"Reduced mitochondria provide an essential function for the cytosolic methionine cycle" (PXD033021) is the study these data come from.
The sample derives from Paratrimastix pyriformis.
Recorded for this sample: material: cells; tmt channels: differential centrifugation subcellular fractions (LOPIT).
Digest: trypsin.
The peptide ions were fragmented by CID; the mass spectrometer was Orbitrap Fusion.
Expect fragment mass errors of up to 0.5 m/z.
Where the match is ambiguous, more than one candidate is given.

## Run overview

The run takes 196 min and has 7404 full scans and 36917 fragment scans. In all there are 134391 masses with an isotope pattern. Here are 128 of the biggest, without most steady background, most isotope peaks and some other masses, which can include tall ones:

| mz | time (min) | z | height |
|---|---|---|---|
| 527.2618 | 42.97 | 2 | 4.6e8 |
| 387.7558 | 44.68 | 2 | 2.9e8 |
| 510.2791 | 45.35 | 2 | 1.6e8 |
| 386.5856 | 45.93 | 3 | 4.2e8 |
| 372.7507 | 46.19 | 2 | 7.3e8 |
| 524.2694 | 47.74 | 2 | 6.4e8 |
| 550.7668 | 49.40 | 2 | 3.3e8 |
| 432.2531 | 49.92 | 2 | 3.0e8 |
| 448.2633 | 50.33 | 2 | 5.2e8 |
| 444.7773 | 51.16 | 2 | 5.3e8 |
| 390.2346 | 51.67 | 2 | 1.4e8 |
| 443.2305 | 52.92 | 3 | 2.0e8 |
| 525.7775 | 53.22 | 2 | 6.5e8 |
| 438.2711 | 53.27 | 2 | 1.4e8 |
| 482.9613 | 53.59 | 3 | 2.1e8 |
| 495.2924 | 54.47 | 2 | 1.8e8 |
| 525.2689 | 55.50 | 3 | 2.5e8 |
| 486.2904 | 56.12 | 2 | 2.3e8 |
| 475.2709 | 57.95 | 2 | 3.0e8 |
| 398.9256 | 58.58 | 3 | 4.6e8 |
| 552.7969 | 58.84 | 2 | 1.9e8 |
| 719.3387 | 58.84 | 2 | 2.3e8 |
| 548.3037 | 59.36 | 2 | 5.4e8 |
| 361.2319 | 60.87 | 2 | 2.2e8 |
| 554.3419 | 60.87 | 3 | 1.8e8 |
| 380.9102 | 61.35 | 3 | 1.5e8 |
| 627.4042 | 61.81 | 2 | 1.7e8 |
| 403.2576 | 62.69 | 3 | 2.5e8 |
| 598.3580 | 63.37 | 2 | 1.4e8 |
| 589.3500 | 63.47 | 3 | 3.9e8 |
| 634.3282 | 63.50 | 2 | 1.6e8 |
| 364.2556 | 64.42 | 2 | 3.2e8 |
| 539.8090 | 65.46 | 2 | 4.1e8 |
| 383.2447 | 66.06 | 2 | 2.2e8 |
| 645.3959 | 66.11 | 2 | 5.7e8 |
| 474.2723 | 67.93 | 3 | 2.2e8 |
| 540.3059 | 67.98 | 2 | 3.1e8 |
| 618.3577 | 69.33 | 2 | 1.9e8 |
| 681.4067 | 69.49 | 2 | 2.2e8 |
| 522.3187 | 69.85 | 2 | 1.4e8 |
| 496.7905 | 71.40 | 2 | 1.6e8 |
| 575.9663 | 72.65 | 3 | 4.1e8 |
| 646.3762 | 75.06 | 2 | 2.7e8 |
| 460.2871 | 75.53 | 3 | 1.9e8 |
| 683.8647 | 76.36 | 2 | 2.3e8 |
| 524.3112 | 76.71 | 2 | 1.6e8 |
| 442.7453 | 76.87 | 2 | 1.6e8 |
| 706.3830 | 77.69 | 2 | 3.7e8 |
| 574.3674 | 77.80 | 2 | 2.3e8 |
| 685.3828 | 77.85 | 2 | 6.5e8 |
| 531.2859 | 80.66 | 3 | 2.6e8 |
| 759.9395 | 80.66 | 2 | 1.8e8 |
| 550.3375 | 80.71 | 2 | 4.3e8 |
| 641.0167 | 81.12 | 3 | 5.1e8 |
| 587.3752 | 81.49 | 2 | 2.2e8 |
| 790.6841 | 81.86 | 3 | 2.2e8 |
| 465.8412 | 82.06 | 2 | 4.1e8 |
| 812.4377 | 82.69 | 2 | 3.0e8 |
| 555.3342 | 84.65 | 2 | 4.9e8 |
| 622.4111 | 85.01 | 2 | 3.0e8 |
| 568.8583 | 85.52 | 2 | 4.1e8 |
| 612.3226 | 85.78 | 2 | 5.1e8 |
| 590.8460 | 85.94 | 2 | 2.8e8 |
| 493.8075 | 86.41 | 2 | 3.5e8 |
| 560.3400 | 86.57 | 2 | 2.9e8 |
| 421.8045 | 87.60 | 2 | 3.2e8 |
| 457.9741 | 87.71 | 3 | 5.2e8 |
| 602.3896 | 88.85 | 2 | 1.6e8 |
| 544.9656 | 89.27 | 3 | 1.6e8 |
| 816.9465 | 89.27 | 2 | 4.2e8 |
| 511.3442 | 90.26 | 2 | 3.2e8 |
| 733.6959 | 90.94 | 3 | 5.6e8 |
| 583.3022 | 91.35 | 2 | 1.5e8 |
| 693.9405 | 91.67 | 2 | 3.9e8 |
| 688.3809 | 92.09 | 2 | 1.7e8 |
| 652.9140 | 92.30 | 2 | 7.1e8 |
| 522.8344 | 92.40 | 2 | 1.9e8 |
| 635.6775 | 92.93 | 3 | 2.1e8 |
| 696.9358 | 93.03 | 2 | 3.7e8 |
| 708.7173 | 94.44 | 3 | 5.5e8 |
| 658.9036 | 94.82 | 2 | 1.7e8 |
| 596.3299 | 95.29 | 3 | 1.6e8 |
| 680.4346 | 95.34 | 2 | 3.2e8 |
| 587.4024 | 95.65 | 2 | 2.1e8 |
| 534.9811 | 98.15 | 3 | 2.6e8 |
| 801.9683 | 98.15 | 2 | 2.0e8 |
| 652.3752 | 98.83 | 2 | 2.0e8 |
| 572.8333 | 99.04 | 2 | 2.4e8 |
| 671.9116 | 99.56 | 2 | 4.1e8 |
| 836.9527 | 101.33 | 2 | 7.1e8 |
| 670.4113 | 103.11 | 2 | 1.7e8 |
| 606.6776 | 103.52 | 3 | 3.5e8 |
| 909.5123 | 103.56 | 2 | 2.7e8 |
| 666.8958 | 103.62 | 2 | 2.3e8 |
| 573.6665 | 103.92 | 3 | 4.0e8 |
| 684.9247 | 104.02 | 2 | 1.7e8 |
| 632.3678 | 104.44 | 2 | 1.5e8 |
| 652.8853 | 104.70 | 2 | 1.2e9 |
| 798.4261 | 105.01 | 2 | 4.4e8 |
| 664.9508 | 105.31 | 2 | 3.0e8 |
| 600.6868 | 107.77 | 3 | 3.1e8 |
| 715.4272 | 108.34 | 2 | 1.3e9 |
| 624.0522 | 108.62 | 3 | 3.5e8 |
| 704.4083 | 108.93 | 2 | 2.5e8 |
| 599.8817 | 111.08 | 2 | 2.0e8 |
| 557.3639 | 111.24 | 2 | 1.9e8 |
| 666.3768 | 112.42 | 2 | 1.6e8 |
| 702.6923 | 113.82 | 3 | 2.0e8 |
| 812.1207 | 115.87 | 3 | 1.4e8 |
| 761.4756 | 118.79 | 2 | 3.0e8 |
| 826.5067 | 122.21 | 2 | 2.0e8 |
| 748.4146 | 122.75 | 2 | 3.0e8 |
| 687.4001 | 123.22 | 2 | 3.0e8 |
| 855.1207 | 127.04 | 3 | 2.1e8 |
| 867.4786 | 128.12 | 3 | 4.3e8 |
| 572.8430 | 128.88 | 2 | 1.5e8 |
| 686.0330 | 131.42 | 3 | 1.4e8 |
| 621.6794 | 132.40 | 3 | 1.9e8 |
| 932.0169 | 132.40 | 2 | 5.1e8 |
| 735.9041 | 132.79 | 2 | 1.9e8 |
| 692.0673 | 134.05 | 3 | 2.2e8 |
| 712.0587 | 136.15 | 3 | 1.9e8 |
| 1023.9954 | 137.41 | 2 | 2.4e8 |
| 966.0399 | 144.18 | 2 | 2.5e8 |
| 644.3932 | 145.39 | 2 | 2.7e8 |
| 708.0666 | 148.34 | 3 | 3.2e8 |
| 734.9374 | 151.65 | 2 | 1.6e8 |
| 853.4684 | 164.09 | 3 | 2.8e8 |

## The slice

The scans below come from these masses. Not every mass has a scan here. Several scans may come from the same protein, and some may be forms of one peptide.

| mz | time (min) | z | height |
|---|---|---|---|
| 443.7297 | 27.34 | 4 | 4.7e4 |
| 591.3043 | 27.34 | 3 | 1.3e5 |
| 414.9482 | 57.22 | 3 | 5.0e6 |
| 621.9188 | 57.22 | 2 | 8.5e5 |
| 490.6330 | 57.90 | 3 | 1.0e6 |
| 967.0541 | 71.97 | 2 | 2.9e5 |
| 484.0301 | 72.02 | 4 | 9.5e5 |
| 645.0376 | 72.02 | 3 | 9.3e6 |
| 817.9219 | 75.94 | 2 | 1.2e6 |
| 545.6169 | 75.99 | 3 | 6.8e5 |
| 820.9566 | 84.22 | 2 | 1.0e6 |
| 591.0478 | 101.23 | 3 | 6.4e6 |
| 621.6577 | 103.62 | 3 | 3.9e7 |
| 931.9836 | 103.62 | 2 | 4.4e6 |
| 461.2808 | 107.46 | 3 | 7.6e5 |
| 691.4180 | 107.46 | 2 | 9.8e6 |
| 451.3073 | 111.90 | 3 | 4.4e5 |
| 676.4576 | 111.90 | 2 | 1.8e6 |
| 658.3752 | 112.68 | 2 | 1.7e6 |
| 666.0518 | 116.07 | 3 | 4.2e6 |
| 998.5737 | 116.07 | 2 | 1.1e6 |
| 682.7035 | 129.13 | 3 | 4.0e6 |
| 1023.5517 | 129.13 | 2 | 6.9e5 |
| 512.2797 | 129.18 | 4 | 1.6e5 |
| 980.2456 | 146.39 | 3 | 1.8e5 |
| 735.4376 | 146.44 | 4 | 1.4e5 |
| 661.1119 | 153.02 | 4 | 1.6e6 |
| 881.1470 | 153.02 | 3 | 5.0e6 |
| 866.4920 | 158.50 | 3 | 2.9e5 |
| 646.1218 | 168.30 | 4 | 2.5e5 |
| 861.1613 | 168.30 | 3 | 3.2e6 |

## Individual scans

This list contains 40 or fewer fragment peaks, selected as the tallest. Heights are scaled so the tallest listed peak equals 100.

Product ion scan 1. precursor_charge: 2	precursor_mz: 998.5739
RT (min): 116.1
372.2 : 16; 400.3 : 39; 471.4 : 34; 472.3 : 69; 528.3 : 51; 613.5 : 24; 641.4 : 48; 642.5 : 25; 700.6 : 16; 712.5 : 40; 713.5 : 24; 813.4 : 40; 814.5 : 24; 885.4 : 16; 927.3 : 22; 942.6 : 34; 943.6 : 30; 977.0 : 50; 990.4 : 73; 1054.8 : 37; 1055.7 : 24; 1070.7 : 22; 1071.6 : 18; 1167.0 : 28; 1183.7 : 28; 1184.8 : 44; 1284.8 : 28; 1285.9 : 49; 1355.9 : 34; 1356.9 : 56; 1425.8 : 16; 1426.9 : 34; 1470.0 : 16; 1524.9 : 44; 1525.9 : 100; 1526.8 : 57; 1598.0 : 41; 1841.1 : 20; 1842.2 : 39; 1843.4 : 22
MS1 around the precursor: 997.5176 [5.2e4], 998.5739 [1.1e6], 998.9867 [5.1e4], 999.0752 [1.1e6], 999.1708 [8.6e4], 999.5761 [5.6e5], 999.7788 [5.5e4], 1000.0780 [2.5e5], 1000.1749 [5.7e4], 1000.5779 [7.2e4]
Possible sequences: {"[TMT6plex]-GLAGLATEQINGAVPTVR": "very strong, 99%"}
Source protein: Lupus La protein (PAPYR_6910, A0ABQ8UE43)
Peak labels: 372.2 [a(2)+]; 400.3 [b(2)+]; 471.4 [b(3)+]; 472.3 [y(4)+]; 528.3 [b(4)+ or y(10)++]; 613.5 [a(5)+]; 641.4 [b(5)+]; 712.5 [b(6)+]; 713.5 [b(6)+ iso1]; 813.4 [y(8)+]; 814.5 [y(8)+ iso1]; 942.6 [b(8)+]; 1054.8 [y(10)+]; 1055.7 [y(10)+ iso1]; 1070.7 [b(9)+]; 1071.6 [b(9)+ iso1]; 1183.7 [y(11)+ or b(10)+]; 1284.8 [y(12)+]; 1355.9 [y(13)+]; 1425.8 [b(13)+]; 1524.9 [b(14)+]; 1525.9 [y(15)+]; 1526.8 [y(15)+ iso1]

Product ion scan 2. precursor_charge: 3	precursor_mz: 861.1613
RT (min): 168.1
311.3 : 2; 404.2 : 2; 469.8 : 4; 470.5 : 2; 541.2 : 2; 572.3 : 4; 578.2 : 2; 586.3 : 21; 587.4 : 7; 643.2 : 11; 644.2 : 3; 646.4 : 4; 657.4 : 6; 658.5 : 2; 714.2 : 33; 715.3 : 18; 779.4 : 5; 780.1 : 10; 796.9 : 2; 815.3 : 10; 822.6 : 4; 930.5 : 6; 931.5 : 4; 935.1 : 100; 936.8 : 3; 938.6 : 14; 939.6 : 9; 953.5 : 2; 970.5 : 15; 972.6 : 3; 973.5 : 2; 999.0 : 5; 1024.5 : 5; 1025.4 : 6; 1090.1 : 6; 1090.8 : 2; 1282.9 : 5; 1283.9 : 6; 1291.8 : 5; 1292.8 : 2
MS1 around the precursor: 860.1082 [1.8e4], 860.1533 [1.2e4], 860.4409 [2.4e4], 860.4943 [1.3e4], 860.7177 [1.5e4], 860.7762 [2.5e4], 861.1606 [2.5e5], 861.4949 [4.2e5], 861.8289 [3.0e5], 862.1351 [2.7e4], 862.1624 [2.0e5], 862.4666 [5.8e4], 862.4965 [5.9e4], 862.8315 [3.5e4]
Possible sequences: {"[Acetyl]-METPAAAPAAAPAVPAALPALAPIK[TMT6plex]": "strong, 90%"}
Source protein: Lupus La protein (PAPYR_6910, A0ABQ8UE43)
Peak labels: 404.2 [b(3)+]; 469.8 [y(7)++]; 572.3 [b(5)+]; 586.3 [y(3)+]; 587.4 [y(3)+ iso1]; 643.2 [b(6)+]; 644.2 [b(6)+ iso1]; 657.4 [y(4)+]; 658.5 [y(4)+ iso1]; 714.2 [b(7)+]; 715.3 [b(7)+ iso1]; 779.4 [y(14)++]; 815.3 [y(15)++]; 822.6 [b(18)++]; 935.1 [y(18)++]; 938.6 [y(7)+]; 939.6 [y(7)+ iso1]; 953.5 [b(10)+]; 970.5 [y(19)++]; 1024.5 [b(11)+]; 1090.1 [y(22)++]

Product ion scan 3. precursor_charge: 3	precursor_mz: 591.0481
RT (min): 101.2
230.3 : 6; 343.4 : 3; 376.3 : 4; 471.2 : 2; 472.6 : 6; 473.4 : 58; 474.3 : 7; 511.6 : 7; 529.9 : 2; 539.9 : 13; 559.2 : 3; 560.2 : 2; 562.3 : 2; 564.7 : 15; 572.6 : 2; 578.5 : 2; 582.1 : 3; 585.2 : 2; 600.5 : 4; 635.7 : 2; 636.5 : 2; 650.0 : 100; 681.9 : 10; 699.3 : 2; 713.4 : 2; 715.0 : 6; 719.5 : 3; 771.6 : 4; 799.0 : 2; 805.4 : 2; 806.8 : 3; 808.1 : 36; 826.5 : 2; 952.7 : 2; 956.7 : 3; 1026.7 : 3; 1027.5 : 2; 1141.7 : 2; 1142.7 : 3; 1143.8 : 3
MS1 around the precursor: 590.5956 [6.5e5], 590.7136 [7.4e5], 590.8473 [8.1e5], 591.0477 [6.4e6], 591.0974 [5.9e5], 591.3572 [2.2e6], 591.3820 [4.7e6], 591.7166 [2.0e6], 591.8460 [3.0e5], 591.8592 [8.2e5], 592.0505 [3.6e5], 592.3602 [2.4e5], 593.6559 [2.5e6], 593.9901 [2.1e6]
Possible sequences: {"[TMT6plex]-LQELLK[TMT6plex]DPK[TMT6plex]": "strong, 90%"}
Source protein: Mitochondrial import receptor subunit TOM34 (PAPYR_3291, A0ABQ8UN85)
Peak labels: 343.4 [b(1)+]; 376.3 [y(1)+]; 473.4 [y(2)+]; 474.3 [y(2)+ iso1]; 585.2 [precursor-H2O+++]; 600.5 [b(3)+]; 650.0 [b(7)++]; 713.4 [b(4)+]; 715.0 [y(8)++]

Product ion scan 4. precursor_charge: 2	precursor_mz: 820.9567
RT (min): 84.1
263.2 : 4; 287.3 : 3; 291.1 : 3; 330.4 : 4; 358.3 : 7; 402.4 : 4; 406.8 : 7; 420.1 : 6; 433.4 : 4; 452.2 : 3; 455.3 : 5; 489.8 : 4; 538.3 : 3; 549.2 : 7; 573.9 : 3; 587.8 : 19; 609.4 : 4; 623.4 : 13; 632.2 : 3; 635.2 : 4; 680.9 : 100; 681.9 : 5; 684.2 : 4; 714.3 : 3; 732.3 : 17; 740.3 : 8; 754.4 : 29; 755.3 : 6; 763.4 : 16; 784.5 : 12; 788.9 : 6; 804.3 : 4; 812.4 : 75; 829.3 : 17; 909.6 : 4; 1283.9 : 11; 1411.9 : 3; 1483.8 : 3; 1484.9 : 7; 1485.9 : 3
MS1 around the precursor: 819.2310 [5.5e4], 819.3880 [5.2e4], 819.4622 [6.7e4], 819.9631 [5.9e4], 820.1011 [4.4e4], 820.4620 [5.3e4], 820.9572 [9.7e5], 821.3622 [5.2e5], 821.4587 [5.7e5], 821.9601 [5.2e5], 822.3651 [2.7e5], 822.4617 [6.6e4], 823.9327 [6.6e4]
Possible sequences: {"[TMT6plex]-GAPK[TMT6plex]PPPAADFD": "very strong, 99%"}
Source protein: Mitochondrial import receptor subunit TOM34 (PAPYR_3291, A0ABQ8UN85)
Peak labels: 287.3 [b(1)+]; 358.3 [b(2)+]; 455.3 [b(3)+]; 538.3 [y(5)+]; 587.8 [b(8)++]; 623.4 [b(9)++]; 635.2 [y(6)+]; 680.9 [b(10)++]; 714.3 [y(7)-H2O+]; 732.3 [y(7)+]; 754.4 [b(11)++]; 784.5 [a(4)+]; 829.3 [y(8)+]; 909.6 [b(5)+]

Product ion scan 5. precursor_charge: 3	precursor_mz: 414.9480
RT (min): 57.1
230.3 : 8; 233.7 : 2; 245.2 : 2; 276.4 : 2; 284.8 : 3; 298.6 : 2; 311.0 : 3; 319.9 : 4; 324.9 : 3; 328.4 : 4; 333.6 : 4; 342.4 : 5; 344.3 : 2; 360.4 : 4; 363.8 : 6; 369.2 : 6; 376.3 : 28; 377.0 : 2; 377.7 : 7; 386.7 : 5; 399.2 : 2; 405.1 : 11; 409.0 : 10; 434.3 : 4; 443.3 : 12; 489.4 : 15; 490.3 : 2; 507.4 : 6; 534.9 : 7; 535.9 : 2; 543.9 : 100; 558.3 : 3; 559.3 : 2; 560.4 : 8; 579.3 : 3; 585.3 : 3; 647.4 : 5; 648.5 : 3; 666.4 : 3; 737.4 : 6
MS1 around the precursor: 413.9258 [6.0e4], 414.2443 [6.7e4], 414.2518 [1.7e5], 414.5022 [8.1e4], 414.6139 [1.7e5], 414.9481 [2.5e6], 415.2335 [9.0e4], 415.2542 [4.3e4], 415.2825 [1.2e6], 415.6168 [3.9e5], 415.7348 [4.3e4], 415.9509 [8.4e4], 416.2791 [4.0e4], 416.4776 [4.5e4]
Possible sequences: {"[TMT6plex]-RPLSAIK[TMT6plex]": "very strong, 99%"}
Source protein: Mitochondrial import receptor subunit TOM34 (PAPYR_3291, A0ABQ8UN85)
Peak labels: 245.2 [y(2)++]; 342.4 [b(4)++]; 376.3 [y(1)+]; 377.7 [b(5)++]; 409.0 [precursor-H2O+++]; 434.3 [b(6)++]; 489.4 [y(2)+]; 490.3 [y(2)+ iso1]; 560.4 [y(3)+]; 647.4 [y(4)+]

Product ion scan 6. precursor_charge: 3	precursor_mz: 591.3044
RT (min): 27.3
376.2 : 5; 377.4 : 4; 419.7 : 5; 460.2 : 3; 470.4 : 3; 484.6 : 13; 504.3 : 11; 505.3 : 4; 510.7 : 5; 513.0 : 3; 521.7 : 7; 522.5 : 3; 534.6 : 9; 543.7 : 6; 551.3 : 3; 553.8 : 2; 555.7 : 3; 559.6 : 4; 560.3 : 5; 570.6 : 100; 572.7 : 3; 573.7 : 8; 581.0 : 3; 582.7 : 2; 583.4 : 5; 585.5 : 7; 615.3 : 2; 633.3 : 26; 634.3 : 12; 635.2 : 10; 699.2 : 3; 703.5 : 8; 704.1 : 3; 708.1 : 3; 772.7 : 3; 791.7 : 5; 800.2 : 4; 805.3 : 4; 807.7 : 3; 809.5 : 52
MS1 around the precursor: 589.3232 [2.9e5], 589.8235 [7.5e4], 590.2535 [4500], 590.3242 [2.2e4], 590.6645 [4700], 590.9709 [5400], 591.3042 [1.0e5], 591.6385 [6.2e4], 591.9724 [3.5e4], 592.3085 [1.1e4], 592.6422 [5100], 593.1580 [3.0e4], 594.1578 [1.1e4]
Possible sequences: {"[TMT6plex]-HGREEEGDEGAK[TMT6plex]": "very strong, 99%"}
Source protein: Lupus La protein (PAPYR_6910, A0ABQ8UE43)
Peak labels: 376.2 [y(1)+]; 484.6 [b(6)++]; 504.3 [y(3)+]; 505.3 [y(3)+ iso1]; 570.6 [b(8)++]; 615.3 [y(4)-H2O+]; 633.3 [y(4)+]; 634.3 [y(4)+ iso1]; 703.5 [y(11)++]; 805.3 [y(6)+]

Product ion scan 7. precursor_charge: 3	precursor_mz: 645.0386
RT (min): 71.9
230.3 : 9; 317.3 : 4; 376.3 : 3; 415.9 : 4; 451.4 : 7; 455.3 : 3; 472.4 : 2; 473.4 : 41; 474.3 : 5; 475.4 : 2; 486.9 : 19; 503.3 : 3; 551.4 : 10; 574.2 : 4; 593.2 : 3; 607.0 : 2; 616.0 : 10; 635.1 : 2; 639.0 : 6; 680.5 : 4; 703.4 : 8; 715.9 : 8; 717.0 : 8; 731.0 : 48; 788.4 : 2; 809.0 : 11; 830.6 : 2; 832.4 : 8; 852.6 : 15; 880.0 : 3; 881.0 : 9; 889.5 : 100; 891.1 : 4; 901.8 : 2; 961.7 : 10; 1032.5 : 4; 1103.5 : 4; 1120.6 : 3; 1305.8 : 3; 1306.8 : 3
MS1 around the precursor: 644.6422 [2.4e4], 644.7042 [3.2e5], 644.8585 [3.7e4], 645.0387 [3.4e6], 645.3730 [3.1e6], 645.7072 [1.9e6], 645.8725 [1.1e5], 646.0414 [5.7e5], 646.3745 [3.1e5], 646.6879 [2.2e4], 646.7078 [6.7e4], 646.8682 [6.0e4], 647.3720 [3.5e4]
Possible sequences: {"[TMT6plex]-SWAEEEAAK[TMT6plex]PK[TMT6plex]": "very strong, 99%"}
Source protein: Lupus La protein (PAPYR_6910, A0ABQ8UE43)
Peak labels: 317.3 [b(1)+]; 376.3 [y(1)+]; 415.9 [y(3)++]; 451.4 [y(4)++]; 455.3 [y(2)-H2O+]; 473.4 [y(2)+]; 474.3 [y(2)+ iso1]; 486.9 [y(5)++]; 503.3 [b(2)+]; 551.4 [y(6)++]; 574.2 [b(3)+]; 616.0 [y(7)++]; 639.0 [precursor-H2O+++]; 680.5 [y(8)++]; 703.4 [b(4)+]; 715.9 [y(9)++]; 731.0 [b(9)++]; 809.0 [y(10)++]; 830.6 [y(3)+]; 832.4 [b(5)+]; 901.8 [y(4)+]; 1032.5 [b(7)+]; 1103.5 [b(8)+]

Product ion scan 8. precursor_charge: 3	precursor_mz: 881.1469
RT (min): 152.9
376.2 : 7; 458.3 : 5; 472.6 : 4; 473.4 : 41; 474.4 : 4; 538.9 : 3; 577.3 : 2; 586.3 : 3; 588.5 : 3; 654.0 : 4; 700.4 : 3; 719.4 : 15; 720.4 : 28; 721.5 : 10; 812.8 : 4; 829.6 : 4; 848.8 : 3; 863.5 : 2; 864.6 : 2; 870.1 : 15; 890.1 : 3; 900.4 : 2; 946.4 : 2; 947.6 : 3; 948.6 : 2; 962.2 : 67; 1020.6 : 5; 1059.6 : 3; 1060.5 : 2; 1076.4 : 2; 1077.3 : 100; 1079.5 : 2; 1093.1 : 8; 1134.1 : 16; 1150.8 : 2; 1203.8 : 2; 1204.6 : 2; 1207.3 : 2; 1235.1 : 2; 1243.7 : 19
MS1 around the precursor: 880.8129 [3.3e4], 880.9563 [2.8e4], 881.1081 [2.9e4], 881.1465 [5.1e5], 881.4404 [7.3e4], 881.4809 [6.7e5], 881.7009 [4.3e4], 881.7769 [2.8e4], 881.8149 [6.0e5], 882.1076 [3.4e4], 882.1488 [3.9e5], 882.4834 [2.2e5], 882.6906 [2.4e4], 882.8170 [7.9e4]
Possible sequences: {"[TMT6plex]-LDFDPELFEMVK[TMT6plex]PMDK[TMT6plex]": "very strong, 99%"}
Source protein: Mitochondrial import receptor subunit TOM34 (PAPYR_3291, A0ABQ8UN85)
Peak labels: 376.2 [y(1)+]; 458.3 [b(2)+]; 473.4 [y(2)-H2O+ or y(8)-H2O+++]; 538.9 [y(5)++]; 588.5 [y(6)++]; 654.0 [y(7)++]; 719.4 [y(4)+]; 720.4 [b(4)+]; 721.5 [b(4)+ iso1]; 848.8 [y(10)++]; 946.4 [b(6)+]; 962.2 [b(12)++]

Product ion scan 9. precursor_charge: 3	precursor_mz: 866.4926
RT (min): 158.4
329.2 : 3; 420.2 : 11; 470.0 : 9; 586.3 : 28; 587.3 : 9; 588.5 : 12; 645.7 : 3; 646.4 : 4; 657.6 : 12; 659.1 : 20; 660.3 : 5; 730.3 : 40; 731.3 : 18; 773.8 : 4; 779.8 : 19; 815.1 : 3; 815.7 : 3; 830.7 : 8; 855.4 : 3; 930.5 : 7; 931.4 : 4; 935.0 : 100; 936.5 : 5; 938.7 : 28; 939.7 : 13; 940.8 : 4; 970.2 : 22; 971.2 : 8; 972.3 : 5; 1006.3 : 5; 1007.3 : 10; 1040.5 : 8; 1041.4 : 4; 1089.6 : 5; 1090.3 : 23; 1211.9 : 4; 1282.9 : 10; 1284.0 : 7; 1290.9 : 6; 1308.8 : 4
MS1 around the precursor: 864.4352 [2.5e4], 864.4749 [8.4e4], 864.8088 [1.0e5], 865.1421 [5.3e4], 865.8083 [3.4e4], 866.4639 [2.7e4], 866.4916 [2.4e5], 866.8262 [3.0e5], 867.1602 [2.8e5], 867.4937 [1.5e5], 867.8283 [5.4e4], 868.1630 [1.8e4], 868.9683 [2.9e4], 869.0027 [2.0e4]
Against scan 2, this peptide measures about 15.99 Da heavier. Recurring here: scan 2's y(3)+, y(4)+, y(7)+, y(7)++, y(14)++, y(15)++, y(18)++ and y(19)++. Moved by the same mass, divided by the ion's charge: that scan's b(3)+ to 420.2, b(6)+ to 659.1, b(7)+ to 730.3, b(11)+ to 1040.5, b(18)++ to 830.7.
Possible sequences: {"[Acetyl]-M[Oxidation]ETPAAAPAAAPAVPAALPALAPIK[TMT6plex]": "very strong, 99%"}
Source protein: Lupus La protein (PAPYR_6910, A0ABQ8UE43)
Peak labels: 329.2 [y(4)++]; 420.2 [b(3)+]; 470.0 [y(7)++]; 586.3 [y(3)+]; 587.3 [y(3)+ iso1]; 588.5 [b(5)+ or y(10)-H2O++]; 657.6 [y(4)+]; 659.1 [b(6)+]; 730.3 [b(7)+]; 773.8 [b(17)++]; 779.8 [y(14)++]; 815.1 [y(15)++]; 830.7 [b(18)++]; 935.0 [y(18)++]; 938.7 [y(7)+]; 939.7 [y(7)+ iso1]; 970.2 [y(19)++]; 1040.5 [b(11)+]; 1089.6 [y(22)++]; 1290.9 [y(11)+]

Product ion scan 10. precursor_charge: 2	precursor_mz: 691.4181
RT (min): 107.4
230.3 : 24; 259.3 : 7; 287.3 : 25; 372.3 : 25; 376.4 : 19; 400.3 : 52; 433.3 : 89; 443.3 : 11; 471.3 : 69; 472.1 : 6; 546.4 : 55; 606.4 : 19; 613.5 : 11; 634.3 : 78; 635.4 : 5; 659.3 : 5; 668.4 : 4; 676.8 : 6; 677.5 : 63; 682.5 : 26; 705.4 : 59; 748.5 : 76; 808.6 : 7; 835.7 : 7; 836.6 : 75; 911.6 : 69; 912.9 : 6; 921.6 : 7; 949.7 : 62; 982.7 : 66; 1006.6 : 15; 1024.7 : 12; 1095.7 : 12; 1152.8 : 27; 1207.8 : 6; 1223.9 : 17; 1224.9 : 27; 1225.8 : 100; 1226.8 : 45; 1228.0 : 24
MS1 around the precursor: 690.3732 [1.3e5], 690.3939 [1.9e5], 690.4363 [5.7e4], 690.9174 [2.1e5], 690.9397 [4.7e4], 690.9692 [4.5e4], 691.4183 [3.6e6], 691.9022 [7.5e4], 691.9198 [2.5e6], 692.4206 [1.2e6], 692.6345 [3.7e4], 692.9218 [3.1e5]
Possible sequences: {"[TMT6plex]-GLAYAMIGK[TMT6plex]": "very strong, 99%"}
Source protein: Mitochondrial import receptor subunit TOM34 (PAPYR_3291, A0ABQ8UN85)
Peak labels: 259.3 [a(1)+]; 287.3 [b(1)+]; 372.3 [a(2)+]; 376.4 [y(1)+]; 400.3 [b(2)+]; 433.3 [y(2)+]; 443.3 [a(3)+]; 471.3 [b(3)+]; 472.1 [b(3)+ iso1]; 546.4 [y(3)+]; 606.4 [a(4)+]; 634.3 [b(4)+]; 635.4 [b(4)+ iso1]; 677.5 [y(4)+]; 682.5 [precursor-H2O++]; 705.4 [b(5)+]; 748.5 [y(5)+]; 808.6 [a(6)+]; 836.6 [b(6)+]; 911.6 [y(6)+]; 921.6 [a(7)+]; 949.7 [b(7)+]; 982.7 [y(7)+]; 1006.6 [b(8)+]; 1095.7 [y(8)+]

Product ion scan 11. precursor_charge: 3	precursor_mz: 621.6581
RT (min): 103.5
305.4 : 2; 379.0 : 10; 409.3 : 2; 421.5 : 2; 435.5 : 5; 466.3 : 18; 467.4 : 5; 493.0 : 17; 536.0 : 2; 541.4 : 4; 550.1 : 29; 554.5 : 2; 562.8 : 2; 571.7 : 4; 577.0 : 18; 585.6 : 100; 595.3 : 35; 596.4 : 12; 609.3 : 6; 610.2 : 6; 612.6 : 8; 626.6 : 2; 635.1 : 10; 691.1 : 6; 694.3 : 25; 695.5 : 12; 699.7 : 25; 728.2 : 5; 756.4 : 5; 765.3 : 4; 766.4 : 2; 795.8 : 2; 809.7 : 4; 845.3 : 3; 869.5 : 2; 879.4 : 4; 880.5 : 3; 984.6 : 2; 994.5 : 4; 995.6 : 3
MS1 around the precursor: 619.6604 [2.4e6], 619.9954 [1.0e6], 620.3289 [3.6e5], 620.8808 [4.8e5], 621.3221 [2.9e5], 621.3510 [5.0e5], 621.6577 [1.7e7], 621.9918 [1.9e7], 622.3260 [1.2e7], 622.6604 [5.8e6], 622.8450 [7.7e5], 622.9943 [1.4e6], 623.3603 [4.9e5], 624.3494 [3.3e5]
Possible sequences: {"[TMT6plex]-HLEFLDNAVEGYAR": "very strong, 99%"}
Source protein: Lupus La protein (PAPYR_6910, A0ABQ8UE43)
Peak labels: 379.0 [b(4)++]; 409.3 [y(3)+]; 466.3 [y(4)+]; 467.4 [y(4)+ iso1]; 493.0 [b(6)++]; 550.1 [b(7)++]; 585.6 [b(8)++]; 595.3 [y(5)+]; 596.4 [y(5)+ iso1]; 609.3 [b(3)+]; 635.1 [b(9)++]; 694.3 [y(6)+]; 695.5 [y(6)+ iso1]; 699.7 [b(10)++]; 756.4 [b(4)+]; 765.3 [y(7)+]; 766.4 [y(7)+ iso1]; 869.5 [b(5)+]; 879.4 [y(8)+]; 880.5 [y(8)+ iso1]; 984.6 [b(6)+]; 994.5 [y(9)+]; 995.6 [y(9)+ iso1]

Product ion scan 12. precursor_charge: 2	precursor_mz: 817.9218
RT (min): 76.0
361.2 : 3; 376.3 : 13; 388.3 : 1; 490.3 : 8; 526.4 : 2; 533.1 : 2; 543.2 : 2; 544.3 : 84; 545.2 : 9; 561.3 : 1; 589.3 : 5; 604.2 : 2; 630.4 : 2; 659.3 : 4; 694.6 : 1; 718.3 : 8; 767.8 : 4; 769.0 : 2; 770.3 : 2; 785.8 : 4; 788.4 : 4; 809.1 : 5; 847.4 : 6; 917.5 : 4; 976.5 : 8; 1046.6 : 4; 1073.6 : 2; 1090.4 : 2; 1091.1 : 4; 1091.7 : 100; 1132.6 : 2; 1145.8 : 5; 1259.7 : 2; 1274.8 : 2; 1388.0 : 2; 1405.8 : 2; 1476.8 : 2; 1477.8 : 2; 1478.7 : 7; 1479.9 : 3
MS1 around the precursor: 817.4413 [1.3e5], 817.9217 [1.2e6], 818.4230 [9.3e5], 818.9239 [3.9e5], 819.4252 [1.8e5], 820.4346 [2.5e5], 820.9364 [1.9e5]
Possible sequences: {"[TMT6plex]-MEVEEEDPAK[TMT6plex]": "very strong, 99%"}
Source protein: Mitochondrial import receptor subunit TOM34 (PAPYR_3291, A0ABQ8UN85)
Peak labels: 361.2 [b(1)+]; 376.3 [y(1)+]; 490.3 [b(2)+]; 526.4 [y(3)-H2O+]; 544.3 [y(3)+]; 545.2 [y(3)+ iso1]; 561.3 [a(3)+]; 589.3 [b(3)+]; 659.3 [y(4)+]; 718.3 [b(4)+]; 788.4 [y(5)+]; 809.1 [precursor-H2O++]; 847.4 [b(5)+]; 917.5 [y(6)+]; 976.5 [b(6)+]; 1046.6 [y(7)+]; 1073.6 [b(7)-H2O+]; 1091.7 [b(7)+]; 1259.7 [b(9)+]; 1274.8 [y(9)+]

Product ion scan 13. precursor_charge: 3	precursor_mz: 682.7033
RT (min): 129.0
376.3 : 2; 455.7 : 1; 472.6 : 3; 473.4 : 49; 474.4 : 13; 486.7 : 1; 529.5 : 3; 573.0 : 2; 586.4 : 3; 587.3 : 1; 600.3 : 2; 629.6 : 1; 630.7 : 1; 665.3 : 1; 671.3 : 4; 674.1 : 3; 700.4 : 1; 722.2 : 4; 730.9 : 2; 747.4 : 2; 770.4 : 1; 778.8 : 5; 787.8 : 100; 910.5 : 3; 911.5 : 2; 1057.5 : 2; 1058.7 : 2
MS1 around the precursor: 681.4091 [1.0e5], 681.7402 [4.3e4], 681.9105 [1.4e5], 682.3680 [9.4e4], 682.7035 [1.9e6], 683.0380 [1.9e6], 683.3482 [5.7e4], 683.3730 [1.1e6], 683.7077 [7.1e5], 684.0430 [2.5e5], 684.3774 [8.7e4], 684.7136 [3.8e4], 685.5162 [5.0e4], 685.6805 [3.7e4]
Possible sequences: {"[TMT6plex]-QIEFYFSDSNLPK[TMT6plex]": "very strong, 99%"}
Source protein: Lupus La protein (PAPYR_6910, A0ABQ8UE43)
Peak labels: 473.4 [y(2)+]; 474.4 [y(2)+ iso1]; 529.5 [b(6)++]; 586.4 [y(3)+]; 587.3 [y(3)+ iso1]; 674.1 [b(9)++]; 730.9 [b(10)++]; 747.4 [b(4)+]; 787.8 [b(11)++]; 910.5 [b(5)+]; 911.5 [b(5)+ iso1]; 1057.5 [b(6)+]

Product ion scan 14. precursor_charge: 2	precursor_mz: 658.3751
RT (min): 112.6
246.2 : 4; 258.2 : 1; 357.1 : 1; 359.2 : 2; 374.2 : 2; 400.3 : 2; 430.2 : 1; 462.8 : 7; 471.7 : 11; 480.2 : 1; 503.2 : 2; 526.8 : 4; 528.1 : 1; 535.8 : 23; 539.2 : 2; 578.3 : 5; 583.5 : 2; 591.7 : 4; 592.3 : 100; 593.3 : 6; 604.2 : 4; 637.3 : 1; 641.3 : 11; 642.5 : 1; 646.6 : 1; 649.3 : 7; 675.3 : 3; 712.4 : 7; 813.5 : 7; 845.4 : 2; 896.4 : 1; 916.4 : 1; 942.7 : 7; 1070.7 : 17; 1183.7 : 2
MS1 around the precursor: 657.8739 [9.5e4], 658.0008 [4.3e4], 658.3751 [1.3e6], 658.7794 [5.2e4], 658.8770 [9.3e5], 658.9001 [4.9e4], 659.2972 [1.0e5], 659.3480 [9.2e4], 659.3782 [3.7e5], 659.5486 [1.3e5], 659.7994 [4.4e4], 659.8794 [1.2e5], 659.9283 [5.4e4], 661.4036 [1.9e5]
Against scan 1, the neutral mass is about 680.40 Da lighter. The peaks in common include that scan's b(2)+, b(3)+, b(5)+, b(6)+, b(8)+ and b(9)+. Shifted by that mass: that scan's y(10)+ to 374.2 (y(3)+ here), y(12)+ to 604.2 (y(5)+ here), y(13)+ to 675.3 (y(6)+ here), y(15)+ to 845.4 (y(8)+ here).
Possible sequences: {"[TMT6plex]-GLAGLATEQIN": "very strong, 99%"}
Source protein: Lupus La protein (PAPYR_6910, A0ABQ8UE43)
Peak labels: 246.2 [y(2)+]; 374.2 [y(3)+]; 400.3 [b(2)+]; 471.7 [b(3)+]; 503.2 [y(4)+]; 604.2 [y(5)+]; 641.3 [b(5)+]; 649.3 [precursor-H2O++]; 675.3 [y(6)+]; 712.4 [b(6)+]; 813.5 [b(7)+]; 845.4 [y(8)+]; 942.7 [b(8)+]; 1070.7 [b(9)+]; 1183.7 [b(10)+]

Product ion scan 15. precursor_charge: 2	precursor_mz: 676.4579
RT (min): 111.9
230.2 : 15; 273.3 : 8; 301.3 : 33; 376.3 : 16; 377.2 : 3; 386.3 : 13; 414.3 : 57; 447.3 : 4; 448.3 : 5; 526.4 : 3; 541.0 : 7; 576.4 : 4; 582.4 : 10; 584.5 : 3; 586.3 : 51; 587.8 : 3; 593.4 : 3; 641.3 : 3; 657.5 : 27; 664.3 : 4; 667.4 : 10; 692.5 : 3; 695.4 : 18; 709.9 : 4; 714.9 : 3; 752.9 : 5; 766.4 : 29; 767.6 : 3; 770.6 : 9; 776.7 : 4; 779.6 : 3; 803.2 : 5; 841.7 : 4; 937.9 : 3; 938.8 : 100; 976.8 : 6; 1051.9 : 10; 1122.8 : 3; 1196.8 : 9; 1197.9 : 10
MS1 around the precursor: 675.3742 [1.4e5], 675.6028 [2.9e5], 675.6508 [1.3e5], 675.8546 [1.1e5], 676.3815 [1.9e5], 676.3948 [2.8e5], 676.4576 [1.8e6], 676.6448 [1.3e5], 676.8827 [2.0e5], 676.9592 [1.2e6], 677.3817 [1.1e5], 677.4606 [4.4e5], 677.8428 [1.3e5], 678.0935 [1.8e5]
Compared with scan 2, the neutral mass is about 1229.56 Da lighter. Shared peaks include that scan's y(3)+, y(4)+ and y(7)+.
Possible sequences: {"[TMT6plex]-ALPALAPIK[TMT6plex]": "very strong, 99%"}
Source protein: Lupus La protein (PAPYR_6910, A0ABQ8UE43)
Peak labels: 273.3 [a(1)+]; 301.3 [b(1)+]; 376.3 [y(1)+]; 377.2 [y(1)+ iso1]; 386.3 [a(2)+]; 414.3 [b(2)+]; 526.4 [y(8)++]; 582.4 [b(4)+]; 586.3 [y(3)+]; 657.5 [y(4)+]; 667.4 [precursor-H2O++]; 695.4 [b(5)+]; 766.4 [b(6)+]; 767.6 [b(6)+ iso1]; 770.6 [y(5)+]; 841.7 [y(6)+]; 938.8 [y(7)+]; 976.8 [b(8)+]; 1051.9 [y(8)+]

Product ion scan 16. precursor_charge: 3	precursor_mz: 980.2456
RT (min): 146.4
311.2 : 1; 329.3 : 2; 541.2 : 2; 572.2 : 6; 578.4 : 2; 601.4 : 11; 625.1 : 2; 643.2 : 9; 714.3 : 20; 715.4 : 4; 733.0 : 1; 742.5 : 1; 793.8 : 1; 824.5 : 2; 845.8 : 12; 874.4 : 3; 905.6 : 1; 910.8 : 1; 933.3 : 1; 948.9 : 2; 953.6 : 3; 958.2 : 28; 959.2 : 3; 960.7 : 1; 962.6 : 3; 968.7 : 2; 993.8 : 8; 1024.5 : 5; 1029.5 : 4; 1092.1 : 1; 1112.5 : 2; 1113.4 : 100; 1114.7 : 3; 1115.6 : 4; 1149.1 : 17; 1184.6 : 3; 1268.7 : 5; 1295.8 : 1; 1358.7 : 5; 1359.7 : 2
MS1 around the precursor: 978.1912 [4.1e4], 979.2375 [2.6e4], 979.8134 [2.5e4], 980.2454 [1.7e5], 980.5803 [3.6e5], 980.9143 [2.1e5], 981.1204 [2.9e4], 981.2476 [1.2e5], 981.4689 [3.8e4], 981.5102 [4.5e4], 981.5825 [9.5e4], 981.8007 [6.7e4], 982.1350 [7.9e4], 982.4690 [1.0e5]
Compared with scan 2, the neutral mass is about 357.25 Da heavier. The peaks in common include scan 2's b(5)+, b(6)+, b(7)+, b(10)+ and b(11)+. Moved by the same mass, divided by the ion's charge: scan 2's y(7)+ to 1295.8 (y(8)+ here), y(14)++ to 958.2 (y(15)++ here), y(15)++ to 993.8 (y(16)++ here), y(18)++ to 1113.4 (y(19)++ here), y(19)++ to 1149.1 (y(20)++ here).
Possible sequences: {"[Acetyl]-METPAAAPAAAPAVPAALPALAPIK[TMT6plex]K[TMT6plex]": "strong, 90%"}
Source protein: Lupus La protein (PAPYR_6910, A0ABQ8UE43)
Peak labels: 572.2 [b(5)+]; 643.2 [b(6)+]; 714.3 [b(7)+]; 715.4 [b(7)+ iso1]; 824.5 [y(12)++]; 845.8 [y(23)+++]; 953.6 [b(10)+]; 958.2 [y(15)++]; 993.8 [y(16)++]; 1024.5 [b(11)+]; 1113.4 [y(19)++]; 1149.1 [y(20)++]; 1268.7 [y(23)++]; 1295.8 [y(8)+]

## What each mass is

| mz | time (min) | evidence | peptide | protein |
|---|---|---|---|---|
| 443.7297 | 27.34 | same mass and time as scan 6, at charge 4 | [TMT6plex]-HGREEEGDEGAK[TMT6plex] | Lupus La protein (A0ABQ8UE43) |
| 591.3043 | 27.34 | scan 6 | [TMT6plex]-HGREEEGDEGAK[TMT6plex] | Lupus La protein (A0ABQ8UE43) |
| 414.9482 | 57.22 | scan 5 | [TMT6plex]-RPLSAIK[TMT6plex] | Mitochondrial import receptor subunit TOM34 (A0ABQ8UN85) |
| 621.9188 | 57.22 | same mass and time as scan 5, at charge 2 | [TMT6plex]-RPLSAIK[TMT6plex] | Mitochondrial import receptor subunit TOM34 (A0ABQ8UN85) |
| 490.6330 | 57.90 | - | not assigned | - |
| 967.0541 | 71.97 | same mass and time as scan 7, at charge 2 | [TMT6plex]-SWAEEEAAK[TMT6plex]PK[TMT6plex] | Lupus La protein (A0ABQ8UE43) |
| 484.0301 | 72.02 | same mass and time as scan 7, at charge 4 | [TMT6plex]-SWAEEEAAK[TMT6plex]PK[TMT6plex] | Lupus La protein (A0ABQ8UE43) |
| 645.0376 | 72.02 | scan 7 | [TMT6plex]-SWAEEEAAK[TMT6plex]PK[TMT6plex] | Lupus La protein (A0ABQ8UE43) |
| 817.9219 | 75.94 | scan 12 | [TMT6plex]-MEVEEEDPAK[TMT6plex] | Mitochondrial import receptor subunit TOM34 (A0ABQ8UN85) |
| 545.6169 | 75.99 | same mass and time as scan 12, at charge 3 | [TMT6plex]-MEVEEEDPAK[TMT6plex] | Mitochondrial import receptor subunit TOM34 (A0ABQ8UN85) |
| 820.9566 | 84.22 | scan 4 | [TMT6plex]-GAPK[TMT6plex]PPPAADFD | Mitochondrial import receptor subunit TOM34 (A0ABQ8UN85) |
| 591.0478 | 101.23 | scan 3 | [TMT6plex]-LQELLK[TMT6plex]DPK[TMT6plex] | Mitochondrial import receptor subunit TOM34 (A0ABQ8UN85) |
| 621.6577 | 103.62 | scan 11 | [TMT6plex]-HLEFLDNAVEGYAR | Lupus La protein (A0ABQ8UE43) |
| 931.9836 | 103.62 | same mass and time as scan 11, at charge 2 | [TMT6plex]-HLEFLDNAVEGYAR | Lupus La protein (A0ABQ8UE43) |
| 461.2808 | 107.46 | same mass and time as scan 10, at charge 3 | [TMT6plex]-GLAYAMIGK[TMT6plex] | Mitochondrial import receptor subunit TOM34 (A0ABQ8UN85) |
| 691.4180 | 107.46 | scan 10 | [TMT6plex]-GLAYAMIGK[TMT6plex] | Mitochondrial import receptor subunit TOM34 (A0ABQ8UN85) |
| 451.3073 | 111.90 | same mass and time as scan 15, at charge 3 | [TMT6plex]-ALPALAPIK[TMT6plex] | Lupus La protein (A0ABQ8UE43) |
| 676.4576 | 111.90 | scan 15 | [TMT6plex]-ALPALAPIK[TMT6plex] | Lupus La protein (A0ABQ8UE43) |
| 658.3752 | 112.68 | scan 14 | [TMT6plex]-GLAGLATEQIN | Lupus La protein (A0ABQ8UE43) |
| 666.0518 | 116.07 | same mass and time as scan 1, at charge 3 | [TMT6plex]-GLAGLATEQINGAVPTVR | Lupus La protein (A0ABQ8UE43) |
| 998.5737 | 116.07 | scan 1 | [TMT6plex]-GLAGLATEQINGAVPTVR | Lupus La protein (A0ABQ8UE43) |
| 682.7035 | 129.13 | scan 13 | [TMT6plex]-QIEFYFSDSNLPK[TMT6plex] | Lupus La protein (A0ABQ8UE43) |
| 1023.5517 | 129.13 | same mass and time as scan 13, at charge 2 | [TMT6plex]-QIEFYFSDSNLPK[TMT6plex] | Lupus La protein (A0ABQ8UE43) |
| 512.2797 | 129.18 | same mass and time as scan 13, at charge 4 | [TMT6plex]-QIEFYFSDSNLPK[TMT6plex] | Lupus La protein (A0ABQ8UE43) |
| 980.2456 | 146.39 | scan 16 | [Acetyl]-METPAAAPAAAPAVPAALPALAPIK[TMT6plex]K[TMT6plex] | Lupus La protein (A0ABQ8UE43) |
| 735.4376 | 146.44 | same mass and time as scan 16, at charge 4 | [Acetyl]-METPAAAPAAAPAVPAALPALAPIK[TMT6plex]K[TMT6plex] | Lupus La protein (A0ABQ8UE43) |
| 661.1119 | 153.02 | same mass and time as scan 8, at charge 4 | [TMT6plex]-LDFDPELFEMVK[TMT6plex]PMDK[TMT6plex] | Mitochondrial import receptor subunit TOM34 (A0ABQ8UN85) |
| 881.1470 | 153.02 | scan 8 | [TMT6plex]-LDFDPELFEMVK[TMT6plex]PMDK[TMT6plex] | Mitochondrial import receptor subunit TOM34 (A0ABQ8UN85) |
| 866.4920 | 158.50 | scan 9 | [Acetyl]-M[Oxidation]ETPAAAPAAAPAVPAALPALAPIK[TMT6plex] | Lupus La protein (A0ABQ8UE43) |
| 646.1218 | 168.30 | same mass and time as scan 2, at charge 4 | [Acetyl]-METPAAAPAAAPAVPAALPALAPIK[TMT6plex] | Lupus La protein (A0ABQ8UE43) |
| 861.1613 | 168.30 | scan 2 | [Acetyl]-METPAAAPAAAPAVPAALPALAPIK[TMT6plex] | Lupus La protein (A0ABQ8UE43) |

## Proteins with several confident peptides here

- Scans 1, 2, 6, 7, 9, 11, 13, 14, 15 and 16: 9 peptides of Lupus La protein (PAPYR_6910, A0ABQ8UE43). These scans cover residues 1-39, 188-198, 240-253, 263-280 and 311-322 of its 333 residues.
- Scans 3, 4, 5, 8, 10 and 12: 6 peptides of Mitochondrial import receptor subunit TOM34 (PAPYR_3291, A0ABQ8UN85). These scans cover residues 101-110, 193-199, 219-227, 241-256, 347-355 and 404-415 of its 415 residues.